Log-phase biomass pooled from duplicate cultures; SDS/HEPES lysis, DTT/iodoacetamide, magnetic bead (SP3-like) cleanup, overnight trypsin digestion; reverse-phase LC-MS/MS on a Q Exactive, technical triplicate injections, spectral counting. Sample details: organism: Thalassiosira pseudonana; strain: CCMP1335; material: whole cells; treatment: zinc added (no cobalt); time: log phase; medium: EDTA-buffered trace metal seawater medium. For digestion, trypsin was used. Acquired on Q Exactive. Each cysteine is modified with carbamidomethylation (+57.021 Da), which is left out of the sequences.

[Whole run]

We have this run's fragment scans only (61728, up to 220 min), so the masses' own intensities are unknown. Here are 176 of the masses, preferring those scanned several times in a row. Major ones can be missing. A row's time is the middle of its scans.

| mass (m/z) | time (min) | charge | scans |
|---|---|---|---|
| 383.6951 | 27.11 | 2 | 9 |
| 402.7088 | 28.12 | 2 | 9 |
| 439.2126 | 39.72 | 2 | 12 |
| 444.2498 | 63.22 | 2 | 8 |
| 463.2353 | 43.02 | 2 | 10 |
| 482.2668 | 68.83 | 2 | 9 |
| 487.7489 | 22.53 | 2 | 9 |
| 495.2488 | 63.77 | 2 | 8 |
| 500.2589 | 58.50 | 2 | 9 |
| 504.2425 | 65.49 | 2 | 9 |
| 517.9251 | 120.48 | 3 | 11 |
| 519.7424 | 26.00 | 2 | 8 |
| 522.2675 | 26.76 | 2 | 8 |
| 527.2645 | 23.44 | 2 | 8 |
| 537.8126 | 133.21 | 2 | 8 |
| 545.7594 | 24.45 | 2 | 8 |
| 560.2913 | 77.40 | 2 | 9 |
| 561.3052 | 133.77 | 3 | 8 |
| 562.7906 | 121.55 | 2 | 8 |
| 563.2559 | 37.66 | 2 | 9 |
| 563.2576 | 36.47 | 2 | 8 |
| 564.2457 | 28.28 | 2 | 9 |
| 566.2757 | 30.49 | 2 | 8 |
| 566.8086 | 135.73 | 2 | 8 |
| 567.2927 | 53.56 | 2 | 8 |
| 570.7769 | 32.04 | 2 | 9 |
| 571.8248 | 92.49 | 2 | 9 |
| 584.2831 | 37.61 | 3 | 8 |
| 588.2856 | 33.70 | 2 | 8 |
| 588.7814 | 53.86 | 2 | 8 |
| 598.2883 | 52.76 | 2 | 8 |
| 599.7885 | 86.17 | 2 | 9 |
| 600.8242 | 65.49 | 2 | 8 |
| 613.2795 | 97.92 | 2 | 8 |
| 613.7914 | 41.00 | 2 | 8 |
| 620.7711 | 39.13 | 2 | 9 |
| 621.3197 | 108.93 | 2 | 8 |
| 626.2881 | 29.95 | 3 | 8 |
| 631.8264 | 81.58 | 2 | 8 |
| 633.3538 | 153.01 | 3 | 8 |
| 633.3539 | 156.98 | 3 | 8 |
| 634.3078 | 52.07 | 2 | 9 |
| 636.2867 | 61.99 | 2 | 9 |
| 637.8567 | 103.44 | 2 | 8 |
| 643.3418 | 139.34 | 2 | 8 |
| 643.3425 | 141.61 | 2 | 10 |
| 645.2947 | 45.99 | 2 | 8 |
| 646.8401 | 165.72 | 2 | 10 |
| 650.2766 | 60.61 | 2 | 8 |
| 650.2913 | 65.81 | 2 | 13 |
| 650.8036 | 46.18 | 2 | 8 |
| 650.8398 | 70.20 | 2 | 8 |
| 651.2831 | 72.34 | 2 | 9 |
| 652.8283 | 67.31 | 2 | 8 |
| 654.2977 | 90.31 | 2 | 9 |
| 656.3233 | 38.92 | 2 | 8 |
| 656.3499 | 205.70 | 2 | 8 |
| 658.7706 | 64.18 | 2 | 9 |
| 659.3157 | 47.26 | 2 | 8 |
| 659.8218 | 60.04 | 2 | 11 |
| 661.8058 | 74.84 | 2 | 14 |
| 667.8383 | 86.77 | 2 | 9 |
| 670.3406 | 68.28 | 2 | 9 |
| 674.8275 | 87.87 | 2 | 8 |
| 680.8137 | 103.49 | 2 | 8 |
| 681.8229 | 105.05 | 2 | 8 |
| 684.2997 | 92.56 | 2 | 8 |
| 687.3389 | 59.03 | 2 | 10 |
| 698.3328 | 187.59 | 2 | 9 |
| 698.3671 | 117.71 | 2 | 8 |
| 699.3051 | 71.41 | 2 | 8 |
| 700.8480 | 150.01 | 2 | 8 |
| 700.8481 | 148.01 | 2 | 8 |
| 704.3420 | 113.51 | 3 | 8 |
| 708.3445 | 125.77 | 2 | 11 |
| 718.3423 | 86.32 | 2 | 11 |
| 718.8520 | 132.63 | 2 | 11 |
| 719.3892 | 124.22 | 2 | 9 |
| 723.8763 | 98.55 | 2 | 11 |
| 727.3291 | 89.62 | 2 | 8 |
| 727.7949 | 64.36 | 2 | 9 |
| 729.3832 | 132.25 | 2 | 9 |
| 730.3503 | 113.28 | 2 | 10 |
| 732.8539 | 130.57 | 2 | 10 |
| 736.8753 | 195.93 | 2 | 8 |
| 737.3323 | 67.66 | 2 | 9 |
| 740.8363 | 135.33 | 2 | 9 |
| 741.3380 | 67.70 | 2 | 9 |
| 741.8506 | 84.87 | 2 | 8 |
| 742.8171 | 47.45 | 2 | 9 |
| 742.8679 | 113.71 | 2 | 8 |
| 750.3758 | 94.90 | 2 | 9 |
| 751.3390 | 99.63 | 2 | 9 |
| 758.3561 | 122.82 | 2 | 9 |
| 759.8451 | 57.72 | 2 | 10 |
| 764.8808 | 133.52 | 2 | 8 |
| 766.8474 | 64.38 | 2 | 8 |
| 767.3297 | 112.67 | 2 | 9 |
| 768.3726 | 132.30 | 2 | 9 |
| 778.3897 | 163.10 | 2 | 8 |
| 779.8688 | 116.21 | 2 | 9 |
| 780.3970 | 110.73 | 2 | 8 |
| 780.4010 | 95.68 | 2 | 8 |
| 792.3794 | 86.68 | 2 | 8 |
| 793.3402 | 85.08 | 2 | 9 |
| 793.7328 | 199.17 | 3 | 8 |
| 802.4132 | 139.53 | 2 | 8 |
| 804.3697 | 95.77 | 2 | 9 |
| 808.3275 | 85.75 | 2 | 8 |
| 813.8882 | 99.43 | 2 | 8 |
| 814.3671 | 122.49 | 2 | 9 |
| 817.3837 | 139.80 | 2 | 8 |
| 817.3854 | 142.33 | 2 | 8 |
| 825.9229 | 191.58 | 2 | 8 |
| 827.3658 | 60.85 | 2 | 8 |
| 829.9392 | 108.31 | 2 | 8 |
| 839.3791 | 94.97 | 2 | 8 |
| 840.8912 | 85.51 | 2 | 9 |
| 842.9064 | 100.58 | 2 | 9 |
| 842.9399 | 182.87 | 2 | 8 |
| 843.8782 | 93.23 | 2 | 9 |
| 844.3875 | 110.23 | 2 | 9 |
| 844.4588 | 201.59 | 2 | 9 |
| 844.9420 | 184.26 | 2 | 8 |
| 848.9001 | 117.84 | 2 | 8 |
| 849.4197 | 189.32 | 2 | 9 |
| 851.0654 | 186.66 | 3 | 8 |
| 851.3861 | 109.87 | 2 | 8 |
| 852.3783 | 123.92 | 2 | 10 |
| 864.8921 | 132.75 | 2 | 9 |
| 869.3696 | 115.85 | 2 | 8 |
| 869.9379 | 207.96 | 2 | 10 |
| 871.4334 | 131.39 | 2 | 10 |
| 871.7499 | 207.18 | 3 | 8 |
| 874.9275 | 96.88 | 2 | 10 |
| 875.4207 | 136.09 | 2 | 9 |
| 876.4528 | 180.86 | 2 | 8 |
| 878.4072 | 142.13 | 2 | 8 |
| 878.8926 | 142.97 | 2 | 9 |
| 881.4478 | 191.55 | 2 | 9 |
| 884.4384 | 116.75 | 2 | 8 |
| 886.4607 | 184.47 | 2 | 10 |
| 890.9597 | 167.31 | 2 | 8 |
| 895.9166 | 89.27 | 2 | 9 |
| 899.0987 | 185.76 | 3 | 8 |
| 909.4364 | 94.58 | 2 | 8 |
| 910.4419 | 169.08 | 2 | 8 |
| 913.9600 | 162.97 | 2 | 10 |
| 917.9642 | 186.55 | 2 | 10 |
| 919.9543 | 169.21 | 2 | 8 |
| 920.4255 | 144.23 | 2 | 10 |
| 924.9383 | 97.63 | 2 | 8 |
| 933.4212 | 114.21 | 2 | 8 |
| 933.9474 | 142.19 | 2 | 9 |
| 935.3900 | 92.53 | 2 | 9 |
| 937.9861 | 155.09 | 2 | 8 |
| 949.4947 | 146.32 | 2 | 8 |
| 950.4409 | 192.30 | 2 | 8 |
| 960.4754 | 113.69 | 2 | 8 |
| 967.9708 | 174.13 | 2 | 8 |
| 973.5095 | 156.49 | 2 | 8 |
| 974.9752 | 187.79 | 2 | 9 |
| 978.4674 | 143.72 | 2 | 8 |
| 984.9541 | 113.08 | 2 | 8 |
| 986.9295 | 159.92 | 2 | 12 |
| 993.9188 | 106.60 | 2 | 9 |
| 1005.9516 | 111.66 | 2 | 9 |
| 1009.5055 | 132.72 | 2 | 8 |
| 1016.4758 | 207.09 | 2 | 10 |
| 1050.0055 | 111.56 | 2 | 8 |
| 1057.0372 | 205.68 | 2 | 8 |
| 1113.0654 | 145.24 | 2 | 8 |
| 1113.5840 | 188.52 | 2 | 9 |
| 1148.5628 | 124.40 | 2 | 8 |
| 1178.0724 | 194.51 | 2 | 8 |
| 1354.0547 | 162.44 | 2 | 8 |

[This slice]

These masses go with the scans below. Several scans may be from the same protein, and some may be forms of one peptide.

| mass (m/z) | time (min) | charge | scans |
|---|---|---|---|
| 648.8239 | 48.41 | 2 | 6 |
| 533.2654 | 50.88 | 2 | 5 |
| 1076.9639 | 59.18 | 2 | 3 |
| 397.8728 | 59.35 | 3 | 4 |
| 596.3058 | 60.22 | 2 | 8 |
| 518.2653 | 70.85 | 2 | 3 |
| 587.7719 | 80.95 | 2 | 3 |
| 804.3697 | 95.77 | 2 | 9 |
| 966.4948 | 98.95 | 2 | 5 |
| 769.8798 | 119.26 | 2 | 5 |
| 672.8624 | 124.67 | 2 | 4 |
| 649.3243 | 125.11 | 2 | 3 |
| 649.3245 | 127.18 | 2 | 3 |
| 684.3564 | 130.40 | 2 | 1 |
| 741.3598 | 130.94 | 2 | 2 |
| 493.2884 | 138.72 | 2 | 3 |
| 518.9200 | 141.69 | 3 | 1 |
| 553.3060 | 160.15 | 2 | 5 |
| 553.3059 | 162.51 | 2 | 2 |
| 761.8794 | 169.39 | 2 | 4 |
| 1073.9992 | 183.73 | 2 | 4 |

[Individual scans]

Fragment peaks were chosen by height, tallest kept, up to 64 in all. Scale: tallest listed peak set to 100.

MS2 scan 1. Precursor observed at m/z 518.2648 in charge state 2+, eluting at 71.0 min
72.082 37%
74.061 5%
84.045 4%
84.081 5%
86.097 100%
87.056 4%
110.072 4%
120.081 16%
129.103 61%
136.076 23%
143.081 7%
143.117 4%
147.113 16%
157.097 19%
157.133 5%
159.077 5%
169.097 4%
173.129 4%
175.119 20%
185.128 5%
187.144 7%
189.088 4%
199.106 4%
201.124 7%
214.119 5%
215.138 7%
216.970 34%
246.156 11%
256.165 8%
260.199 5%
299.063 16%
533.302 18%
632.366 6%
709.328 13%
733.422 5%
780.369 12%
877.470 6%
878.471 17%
First choice: AALAGGFSDAR
ID confidence: very strong
Not ruled out: none found
From: Uncharacterized protein (THAPSDRAFT_985, B8BT04, Thalassiosira pseudonana)
Annotated peaks:
175.119: y1
246.156: y2
709.328: y7
780.369: y8
143.081: b2
256.165: b3
86.097: imm(L/I)
120.081: imm(F)

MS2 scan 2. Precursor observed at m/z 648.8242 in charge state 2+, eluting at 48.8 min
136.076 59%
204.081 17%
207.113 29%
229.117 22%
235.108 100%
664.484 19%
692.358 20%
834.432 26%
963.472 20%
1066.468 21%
First choice: SFVKSIDGNDSK
ID confidence: strong
Not ruled out: none found
From: Uncharacterized protein (CTEN210_08468, A0AAD3H636, Chaetoceros tenuissimus)
Annotated peaks:
963.472: y9
235.108: b2
834.432: b8
207.113: a2
229.117: int. ID

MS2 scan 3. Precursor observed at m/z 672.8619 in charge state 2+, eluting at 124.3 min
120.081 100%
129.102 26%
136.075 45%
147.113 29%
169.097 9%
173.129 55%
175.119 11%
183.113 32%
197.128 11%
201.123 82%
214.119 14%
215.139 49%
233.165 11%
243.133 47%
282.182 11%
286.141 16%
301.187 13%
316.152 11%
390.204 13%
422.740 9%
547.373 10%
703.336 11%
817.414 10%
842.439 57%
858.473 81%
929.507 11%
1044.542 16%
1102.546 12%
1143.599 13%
First choice: ELFLGENQIGPK
ID confidence: strong
Not ruled out: none found
From: Uncharacterized protein (THAPSDRAFT_24759, B8CBZ5, Thalassiosira pseudonana)
Annotated peaks:
147.113: y1
301.187: y3
842.439: y8
243.133: b2
390.204: b3
1044.542: b9
129.102: y1-H2O
215.139: a2
120.081: imm(F)

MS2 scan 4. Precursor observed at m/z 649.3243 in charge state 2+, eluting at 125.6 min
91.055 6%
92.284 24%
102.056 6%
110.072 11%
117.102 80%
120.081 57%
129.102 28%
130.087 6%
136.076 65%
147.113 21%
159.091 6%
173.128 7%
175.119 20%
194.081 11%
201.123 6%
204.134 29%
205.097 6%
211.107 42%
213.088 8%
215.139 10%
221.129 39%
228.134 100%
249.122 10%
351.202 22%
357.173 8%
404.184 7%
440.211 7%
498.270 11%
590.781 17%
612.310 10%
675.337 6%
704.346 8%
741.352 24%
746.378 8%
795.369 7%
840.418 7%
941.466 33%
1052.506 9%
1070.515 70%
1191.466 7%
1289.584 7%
First choice: VQETVENFFGK
ID confidence: very strong
Not ruled out: none found
From: Chaperone, heat shock protein 70 (dnaK, B5YMV8, Thalassiosira pseudonana)
Annotated peaks:
147.113: y1
204.134: y2
351.202: y3
498.270: y4
612.310: y5
741.352: y6
840.418: y7
941.466: y8
1070.515: y9
228.134: b2
357.173: b3
129.102: y1-H2O
130.087: y1-NH3
1052.506: y9-H2O
590.781: y10-H2O(2+)
211.107: b2-NH3
440.211: b4-H2O
173.128: int. TV-CO
201.123: int. TV
205.097: int. FG
102.056: imm(E)
120.081: imm(F)

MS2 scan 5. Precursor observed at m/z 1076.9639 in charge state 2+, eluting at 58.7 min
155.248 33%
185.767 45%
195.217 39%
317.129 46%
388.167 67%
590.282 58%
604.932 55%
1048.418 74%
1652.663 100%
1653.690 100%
First choice: MGQAIYGQQQGGDNDGGAEEK
ID confidence: strong
Not ruled out: none found
From: Chaperone, heat shock protein 70 (dnaK, B5YMV8, Thalassiosira pseudonana)
Annotated peaks:
590.282: y6
1048.418: y11
1652.663: y16
317.129: b3
388.167: b4

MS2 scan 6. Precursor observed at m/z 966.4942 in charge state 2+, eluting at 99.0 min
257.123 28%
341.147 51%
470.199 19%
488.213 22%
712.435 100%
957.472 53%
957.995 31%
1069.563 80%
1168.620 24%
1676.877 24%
First choice: QQTFSTAVDNQPQVQIK
ID confidence: strong
Not ruled out: none found
From: Chaperone, heat shock protein 70 (dnaK, B5YMV8, Thalassiosira pseudonana)
Annotated peaks:
712.435: y6
1069.563: y9
1168.620: y10
257.123: b2
341.147: b3-NH3
488.213: b4-NH3
957.472: precursor-H2O(2+)
957.995: precursor-NH3(2+)

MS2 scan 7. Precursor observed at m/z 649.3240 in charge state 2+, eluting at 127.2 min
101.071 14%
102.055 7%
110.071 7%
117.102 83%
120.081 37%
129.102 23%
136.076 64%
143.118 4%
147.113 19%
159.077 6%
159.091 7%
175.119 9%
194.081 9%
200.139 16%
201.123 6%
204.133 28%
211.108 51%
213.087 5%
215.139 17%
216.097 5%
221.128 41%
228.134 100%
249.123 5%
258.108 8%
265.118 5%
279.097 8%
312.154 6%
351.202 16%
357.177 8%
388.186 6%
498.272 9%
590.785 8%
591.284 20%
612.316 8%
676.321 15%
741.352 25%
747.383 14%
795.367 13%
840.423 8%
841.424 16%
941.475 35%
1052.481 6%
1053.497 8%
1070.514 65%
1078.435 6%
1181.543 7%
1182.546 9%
Same precursor as scan 4, but 2 min later. The peaks in common include that scan's y2, y3, y4, y5, y6, y7, y8 and y9.
First choice: VQETVENFFGK
ID confidence: very strong
Not ruled out: none found
From: Chaperone, heat shock protein 70 (dnaK, B5YMV8, Thalassiosira pseudonana)
Annotated peaks:
147.113: y1
204.133: y2
351.202: y3
498.272: y4
612.316: y5
741.352: y6
840.423: y7
941.475: y8
1070.514: y9
228.134: b2
357.177: b3
129.102: y1-H2O
1053.497: y9-NH3
1181.543: y10-NH3
590.785: y10-H2O(2+)
591.284: y10-NH3(2+)
211.108: b2-NH3
200.139: a2
201.123: int. TV
258.108: int. QE
101.071: imm(Q)
102.055: imm(E)
120.081: imm(F)
1182.546: y10-NH3+i

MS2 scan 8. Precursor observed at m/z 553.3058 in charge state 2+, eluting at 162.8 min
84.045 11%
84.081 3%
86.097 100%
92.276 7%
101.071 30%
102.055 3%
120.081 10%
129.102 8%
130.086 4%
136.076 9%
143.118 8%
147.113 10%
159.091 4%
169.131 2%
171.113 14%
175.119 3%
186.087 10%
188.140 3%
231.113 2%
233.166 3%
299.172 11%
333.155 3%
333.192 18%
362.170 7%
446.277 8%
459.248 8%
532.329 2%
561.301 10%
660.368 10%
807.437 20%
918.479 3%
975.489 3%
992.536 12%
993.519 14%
First choice: LGQFVDIWK
ID confidence: very strong
Not ruled out: none found
From: Sugar phosphate transporter domain-containing protein (THAPSDRAFT_bd1154, B8LE40, Thalassiosira pseudonana)
Annotated peaks:
147.113: y1
333.192: y2
446.277: y3
561.301: y4
660.368: y5
807.437: y6
171.113: b2
299.172: b3
129.102: y1-H2O
130.086: y1-NH3
918.479: y7-NH3
459.248: y7-H2O(2+)
975.489: y8-NH3
143.118: a2
186.087: int. GQ
333.155: int. GQF
362.170: int. FVD
84.045: imm(Q-NH3)
84.081: imm(K-NH3)
86.097: imm(L/I)
101.071: imm(Q)
120.081: imm(F)
159.091: imm(W)

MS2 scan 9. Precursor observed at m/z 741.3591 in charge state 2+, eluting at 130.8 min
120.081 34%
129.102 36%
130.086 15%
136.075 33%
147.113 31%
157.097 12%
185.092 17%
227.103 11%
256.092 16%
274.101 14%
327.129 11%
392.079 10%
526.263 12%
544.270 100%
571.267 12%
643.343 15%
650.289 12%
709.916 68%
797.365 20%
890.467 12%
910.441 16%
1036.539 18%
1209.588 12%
First choice: not identified

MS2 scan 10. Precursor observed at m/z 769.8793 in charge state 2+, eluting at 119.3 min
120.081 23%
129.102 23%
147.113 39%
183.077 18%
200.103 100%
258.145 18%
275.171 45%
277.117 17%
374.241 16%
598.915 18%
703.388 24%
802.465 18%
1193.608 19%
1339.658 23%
First choice: AQFENM[Oxidation]VSELVQK
ID confidence: very strong
Not ruled out: none found
From: Chaperone, heat shock protein 70 (dnaK, B5YMV8, Thalassiosira pseudonana)
Annotated peaks:
147.113: y1
275.171: y2
374.241: y3
802.465: y7
1339.658: y11
200.103: b2
129.102: y1-H2O
258.145: y2-NH3
183.077: b2-NH3
277.117: int. FE
120.081: imm(F)

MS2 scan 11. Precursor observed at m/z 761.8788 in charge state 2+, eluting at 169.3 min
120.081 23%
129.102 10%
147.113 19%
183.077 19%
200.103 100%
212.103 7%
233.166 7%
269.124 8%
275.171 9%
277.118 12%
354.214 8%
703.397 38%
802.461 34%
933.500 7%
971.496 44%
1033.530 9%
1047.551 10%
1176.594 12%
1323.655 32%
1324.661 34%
Compared with scan 10, this peptide measures about 16.00 Da lighter. The peaks in common include that scan's b2, y1, y2 and y7. Moved by the same mass: that scan's y11 to 1323.655.
First choice: AQFENMVSELVQK
ID confidence: very strong
Not ruled out: none found
From: Chaperone, heat shock protein 70 (dnaK, B5YMV8, Thalassiosira pseudonana)
Annotated peaks:
147.113: y1
275.171: y2
703.397: y6
802.461: y7
933.500: y8
1047.551: y9
1176.594: y10
1323.655: y11
200.103: b2
129.102: y1-H2O
183.077: b2-NH3
277.118: int. FE
120.081: imm(F)
1324.661: y11+i

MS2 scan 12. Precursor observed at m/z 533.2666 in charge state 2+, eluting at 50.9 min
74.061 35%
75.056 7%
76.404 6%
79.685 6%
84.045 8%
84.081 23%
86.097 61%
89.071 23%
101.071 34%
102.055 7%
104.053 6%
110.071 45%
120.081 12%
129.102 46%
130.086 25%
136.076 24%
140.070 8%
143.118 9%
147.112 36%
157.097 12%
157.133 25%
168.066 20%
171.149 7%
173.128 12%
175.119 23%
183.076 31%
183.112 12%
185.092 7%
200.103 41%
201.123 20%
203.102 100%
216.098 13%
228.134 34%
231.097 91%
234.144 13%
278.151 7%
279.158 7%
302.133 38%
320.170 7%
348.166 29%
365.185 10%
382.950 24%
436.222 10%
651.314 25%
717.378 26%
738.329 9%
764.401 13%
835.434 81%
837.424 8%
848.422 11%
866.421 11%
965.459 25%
First choice: TEALSQASMK
ID confidence: very strong
Not ruled out: none found
From: Chaperone, heat shock protein 70 (dnaK, B5YMV8, Thalassiosira pseudonana)
Annotated peaks:
147.112: y1
278.151: y2
365.185: y3
436.222: y4
651.314: y6
764.401: y7
835.434: y8
231.097: b2
302.133: b3
129.102: y1-H2O
130.086: y1-NH3
74.061: a1
203.102: a2
173.128: int. LS-CO
183.112: int. LS-H2O
200.103: int. QA
201.123: int. LS
216.098: int. SQ
84.045: imm(E-H2O)
84.081: imm(K-NH3)
86.097: imm(L/I)
101.071: imm(Q)
102.055: imm(E)
104.053: imm(M)

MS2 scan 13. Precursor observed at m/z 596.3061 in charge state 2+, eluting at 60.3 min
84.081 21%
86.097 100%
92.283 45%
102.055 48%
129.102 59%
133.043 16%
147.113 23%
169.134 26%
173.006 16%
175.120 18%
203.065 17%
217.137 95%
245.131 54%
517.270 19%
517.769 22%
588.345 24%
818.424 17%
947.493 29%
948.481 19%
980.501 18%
First choice: LMETEGLKDR
ID confidence: strong
Not ruled out: none found
From: Sugar phosphate transporter domain-containing protein (THAPSDRAFT_bd1154, B8LE40, Thalassiosira pseudonana)
Annotated peaks:
175.120: y1
588.345: y5
818.424: y7
947.493: y8
245.131: b2
217.137: a2
84.081: imm(K-NH3)
86.097: imm(L/I)
102.055: imm(E)

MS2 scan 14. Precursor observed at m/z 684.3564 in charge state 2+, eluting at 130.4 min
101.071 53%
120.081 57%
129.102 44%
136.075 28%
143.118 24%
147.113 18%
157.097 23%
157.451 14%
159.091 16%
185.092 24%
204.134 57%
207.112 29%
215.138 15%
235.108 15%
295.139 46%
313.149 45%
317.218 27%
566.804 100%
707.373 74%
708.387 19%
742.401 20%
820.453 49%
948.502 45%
First choice: FSPSQIGSM[Oxidation]VLGK selected as M+1
ID confidence: very strong
Not ruled out: none found
From: Chaperone, heat shock protein 70 (dnaK, B5YMV8, Thalassiosira pseudonana)
Annotated peaks:
147.113: y1
204.134: y2
317.218: y3
707.373: y7
820.453: y8
566.804: y11(2+)
235.108: b2
129.102: y1-H2O
207.112: a2
157.097: int. SP-CO
185.092: int. SP
295.139: int. PSQ-H2O
313.149: int. PSQ
101.071: imm(Q)
120.081: imm(F)

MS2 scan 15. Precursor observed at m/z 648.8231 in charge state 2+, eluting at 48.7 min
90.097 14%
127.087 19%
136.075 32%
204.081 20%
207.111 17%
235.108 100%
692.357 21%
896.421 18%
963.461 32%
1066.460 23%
First choice: SFVKSIDGNDSK
ID confidence: weak
Not ruled out: none found
From: Uncharacterized protein (CTEN210_08468, A0AAD3H636, Chaetoceros tenuissimus), if the peptide is right
Annotated peaks:
963.461: y9
235.108: b2
207.111: a2

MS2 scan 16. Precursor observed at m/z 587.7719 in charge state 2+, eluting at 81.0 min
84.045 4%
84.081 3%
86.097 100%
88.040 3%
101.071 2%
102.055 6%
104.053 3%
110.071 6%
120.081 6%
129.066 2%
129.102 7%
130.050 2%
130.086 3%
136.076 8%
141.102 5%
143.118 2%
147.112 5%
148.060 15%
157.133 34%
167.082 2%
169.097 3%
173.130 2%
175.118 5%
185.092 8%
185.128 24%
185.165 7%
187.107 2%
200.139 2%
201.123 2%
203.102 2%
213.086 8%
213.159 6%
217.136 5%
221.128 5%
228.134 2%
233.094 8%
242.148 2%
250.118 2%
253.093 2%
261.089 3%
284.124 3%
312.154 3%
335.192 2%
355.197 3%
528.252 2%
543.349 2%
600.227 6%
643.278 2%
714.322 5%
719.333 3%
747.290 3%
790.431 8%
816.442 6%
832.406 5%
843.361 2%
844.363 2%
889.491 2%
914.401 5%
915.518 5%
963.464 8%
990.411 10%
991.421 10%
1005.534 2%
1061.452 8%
First choice: IAGSVFHDAEE
ID confidence: very strong
Not ruled out: none found
From: Small ribosomal subunit protein eS19 (RS19, B8C3T8, Thalassiosira pseudonana)
Annotated peaks:
148.060: y1
600.227: y5
747.290: y6
990.411: y9
1061.452: y10
185.128: b2
242.148: b3
130.050: y1-H2O
157.133: a2
101.071: int. AG-CO
129.066: int. AG
169.097: int. SV-H2O
187.107: int. SV
253.093: int. HD
84.045: imm(E-H2O)
86.097: imm(L/I)
88.040: imm(D)
102.055: imm(E)
110.071: imm(H)
120.081: imm(F)
991.421: y9+i

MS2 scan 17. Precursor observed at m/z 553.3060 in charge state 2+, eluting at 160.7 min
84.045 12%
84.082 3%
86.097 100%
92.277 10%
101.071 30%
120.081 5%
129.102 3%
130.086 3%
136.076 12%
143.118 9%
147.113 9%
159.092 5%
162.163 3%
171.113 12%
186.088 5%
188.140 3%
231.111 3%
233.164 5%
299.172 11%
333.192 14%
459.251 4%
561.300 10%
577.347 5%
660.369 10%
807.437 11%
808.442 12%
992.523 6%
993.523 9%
Same precursor as scan 8, but 2 min earlier. Shared peaks include scan 8's b2, b3, y1, y2, y4, y5 and y6.
First choice: LGQFVDIWK
ID confidence: very strong
Not ruled out: none found
From: Sugar phosphate transporter domain-containing protein (THAPSDRAFT_bd1154, B8LE40, Thalassiosira pseudonana)
Annotated peaks:
147.113: y1
333.192: y2
561.300: y4
660.369: y5
807.437: y6
992.523: y8
171.113: b2
299.172: b3
129.102: y1-H2O
130.086: y1-NH3
459.251: y7-H2O(2+)
143.118: a2
186.088: int. GQ
84.045: imm(Q-NH3)
84.082: imm(K-NH3)
86.097: imm(L/I)
101.071: imm(Q)
120.081: imm(F)
159.092: imm(W)
808.442: y6+i

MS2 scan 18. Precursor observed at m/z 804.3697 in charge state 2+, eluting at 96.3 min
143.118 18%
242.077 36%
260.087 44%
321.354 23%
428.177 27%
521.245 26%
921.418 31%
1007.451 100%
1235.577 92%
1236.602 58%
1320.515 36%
First choice: DSGIDLSGDNLAM[Oxidation]QR
ID confidence: strong
Not ruled out: none found
From: Chaperone, heat shock protein 70 (dnaK, B5YMV8, Thalassiosira pseudonana)
Annotated peaks:
521.245: y4
1007.451: y9
1235.577: y11
260.087: b3
242.077: b3-H2O

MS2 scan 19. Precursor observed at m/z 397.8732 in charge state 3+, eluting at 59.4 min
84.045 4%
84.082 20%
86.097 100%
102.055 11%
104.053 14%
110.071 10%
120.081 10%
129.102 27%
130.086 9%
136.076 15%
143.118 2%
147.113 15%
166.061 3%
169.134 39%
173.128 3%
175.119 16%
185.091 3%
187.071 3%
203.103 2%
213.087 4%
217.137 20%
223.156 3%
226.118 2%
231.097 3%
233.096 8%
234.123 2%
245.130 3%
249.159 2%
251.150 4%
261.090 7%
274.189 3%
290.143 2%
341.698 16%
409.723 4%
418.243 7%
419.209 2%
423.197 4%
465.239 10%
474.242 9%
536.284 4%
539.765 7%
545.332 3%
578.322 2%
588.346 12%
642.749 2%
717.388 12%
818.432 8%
The same neutral mass as scan 13, in a different charge state. Shared peaks include scan 13's b2, y1, y5 and y7.
First choice: LMETEGLKDR
ID confidence: very strong
Not ruled out: none found
From: Sugar phosphate transporter domain-containing protein (THAPSDRAFT_bd1154, B8LE40, Thalassiosira pseudonana)
Annotated peaks:
175.119: y1
290.143: y2
418.243: y3
588.346: y5
717.388: y6
818.432: y7
409.723: y7(2+)
474.242: y8(2+)
539.765: y9(2+)
245.130: b2
465.239: y8-H2O(2+)
217.137: a2
187.071: int. EG
203.103: int. ET-CO
213.087: int. ET-H2O
231.097: int. ET
233.096: int. ME-CO
261.090: int. ME
84.045: imm(E-H2O)
84.082: imm(K-NH3)
86.097: imm(L/I)
102.055: imm(E)
104.053: imm(M)

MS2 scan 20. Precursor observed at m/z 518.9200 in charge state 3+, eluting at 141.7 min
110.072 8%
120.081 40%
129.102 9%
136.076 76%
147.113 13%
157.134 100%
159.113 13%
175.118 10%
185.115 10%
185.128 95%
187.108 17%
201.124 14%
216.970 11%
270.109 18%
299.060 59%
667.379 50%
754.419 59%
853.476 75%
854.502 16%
First choice: unknown

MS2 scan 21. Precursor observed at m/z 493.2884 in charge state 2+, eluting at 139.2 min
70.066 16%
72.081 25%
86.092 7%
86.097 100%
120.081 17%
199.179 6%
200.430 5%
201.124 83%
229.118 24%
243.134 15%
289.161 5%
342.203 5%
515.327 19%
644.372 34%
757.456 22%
First choice: DIIEILNR
ID confidence: strong
Not ruled out: none found
From: RNA helicase (THAPSDRAFT_42515, B8CDF5, Thalassiosira pseudonana)
Annotated peaks:
289.161: y2
515.327: y4
644.372: y5
757.456: y6
229.118: b2
342.203: b3
201.124: a2
243.134: int. IE
86.097: imm(L/I)

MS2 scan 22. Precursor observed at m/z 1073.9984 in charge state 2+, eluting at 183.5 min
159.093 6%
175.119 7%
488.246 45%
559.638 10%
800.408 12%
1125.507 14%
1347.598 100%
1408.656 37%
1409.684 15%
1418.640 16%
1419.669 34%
First choice: TTVANELAPYGDDWYYIR
ID confidence: weak
Not ruled out: none found
From: Small ribosomal subunit protein eS19 (RS19, B8C3T8, Thalassiosira pseudonana), if the peptide is right
Annotated peaks:
175.119: y1
1418.640: y11
800.408: b8
1347.598: b13
159.093: imm(W)

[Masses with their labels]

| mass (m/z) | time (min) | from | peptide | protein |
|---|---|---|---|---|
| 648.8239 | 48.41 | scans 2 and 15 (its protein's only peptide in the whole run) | SFVKSIDGNDSK | Uncharacterized protein (A0AAD3H636) (rests on one peptide) |
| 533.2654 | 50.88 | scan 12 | TEALSQASMK | dnaK |
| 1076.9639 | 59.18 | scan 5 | MGQAIYGQQQGGDNDGGAEEK | dnaK |
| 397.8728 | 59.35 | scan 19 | LMETEGLKDR | Sugar phosphate transporter domain-containing protein (B8LE40) |
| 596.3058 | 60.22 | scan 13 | LMETEGLKDR | Sugar phosphate transporter domain-containing protein (B8LE40) |
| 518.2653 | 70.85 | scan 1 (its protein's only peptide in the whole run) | AALAGGFSDAR | Uncharacterized protein (B8BT04) (rests on one peptide) |
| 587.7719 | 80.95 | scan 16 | IAGSVFHDAEE | RS19 |
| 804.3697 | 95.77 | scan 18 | DSGIDLSGDNLAM[Oxidation]QR | dnaK |
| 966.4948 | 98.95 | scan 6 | QQTFSTAVDNQPQVQIK | dnaK |
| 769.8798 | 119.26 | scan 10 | AQFENM[Oxidation]VSELVQK | dnaK |
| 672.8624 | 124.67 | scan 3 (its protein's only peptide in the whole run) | ELFLGENQIGPK | Uncharacterized protein (B8CBZ5) (rests on one peptide) |
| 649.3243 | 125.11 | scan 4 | VQETVENFFGK | dnaK |
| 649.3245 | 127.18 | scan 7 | VQETVENFFGK | dnaK |
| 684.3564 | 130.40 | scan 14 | FSPSQIGSM[Oxidation]VLGK selected as M+1 | dnaK |
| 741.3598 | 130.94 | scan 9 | unknown | - |
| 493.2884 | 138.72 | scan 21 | DIIEILNR | RNA helicase (B8CDF5) |
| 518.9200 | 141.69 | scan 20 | unknown | - |
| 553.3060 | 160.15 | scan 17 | LGQFVDIWK | Sugar phosphate transporter domain-containing protein (B8LE40) |
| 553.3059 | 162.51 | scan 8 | LGQFVDIWK | Sugar phosphate transporter domain-containing protein (B8LE40) |
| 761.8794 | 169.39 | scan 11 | AQFENMVSELVQK | dnaK |
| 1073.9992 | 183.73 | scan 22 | TTVANELAPYGDDWYYIR (uncertain) | RS19, if the peptide is right |

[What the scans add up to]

- Scans 4, 5, 6, 7, 10, 11, 12, 14 and 18: 7 peptides of Chaperone, heat shock protein 70 (dnaK, B5YMV8, Thalassiosira pseudonana). These scans cover residues 148-160, 280-294, 336-348, 382-392, 456-472 and 621-651 of its 670 residues.
- Scans 8, 13, 17 and 19: 2 peptides of Sugar phosphate transporter domain-containing protein (THAPSDRAFT_bd1154, B8LE40, Thalassiosira pseudonana). These scans cover residues 202-211 and 242-250 of its 339 residues.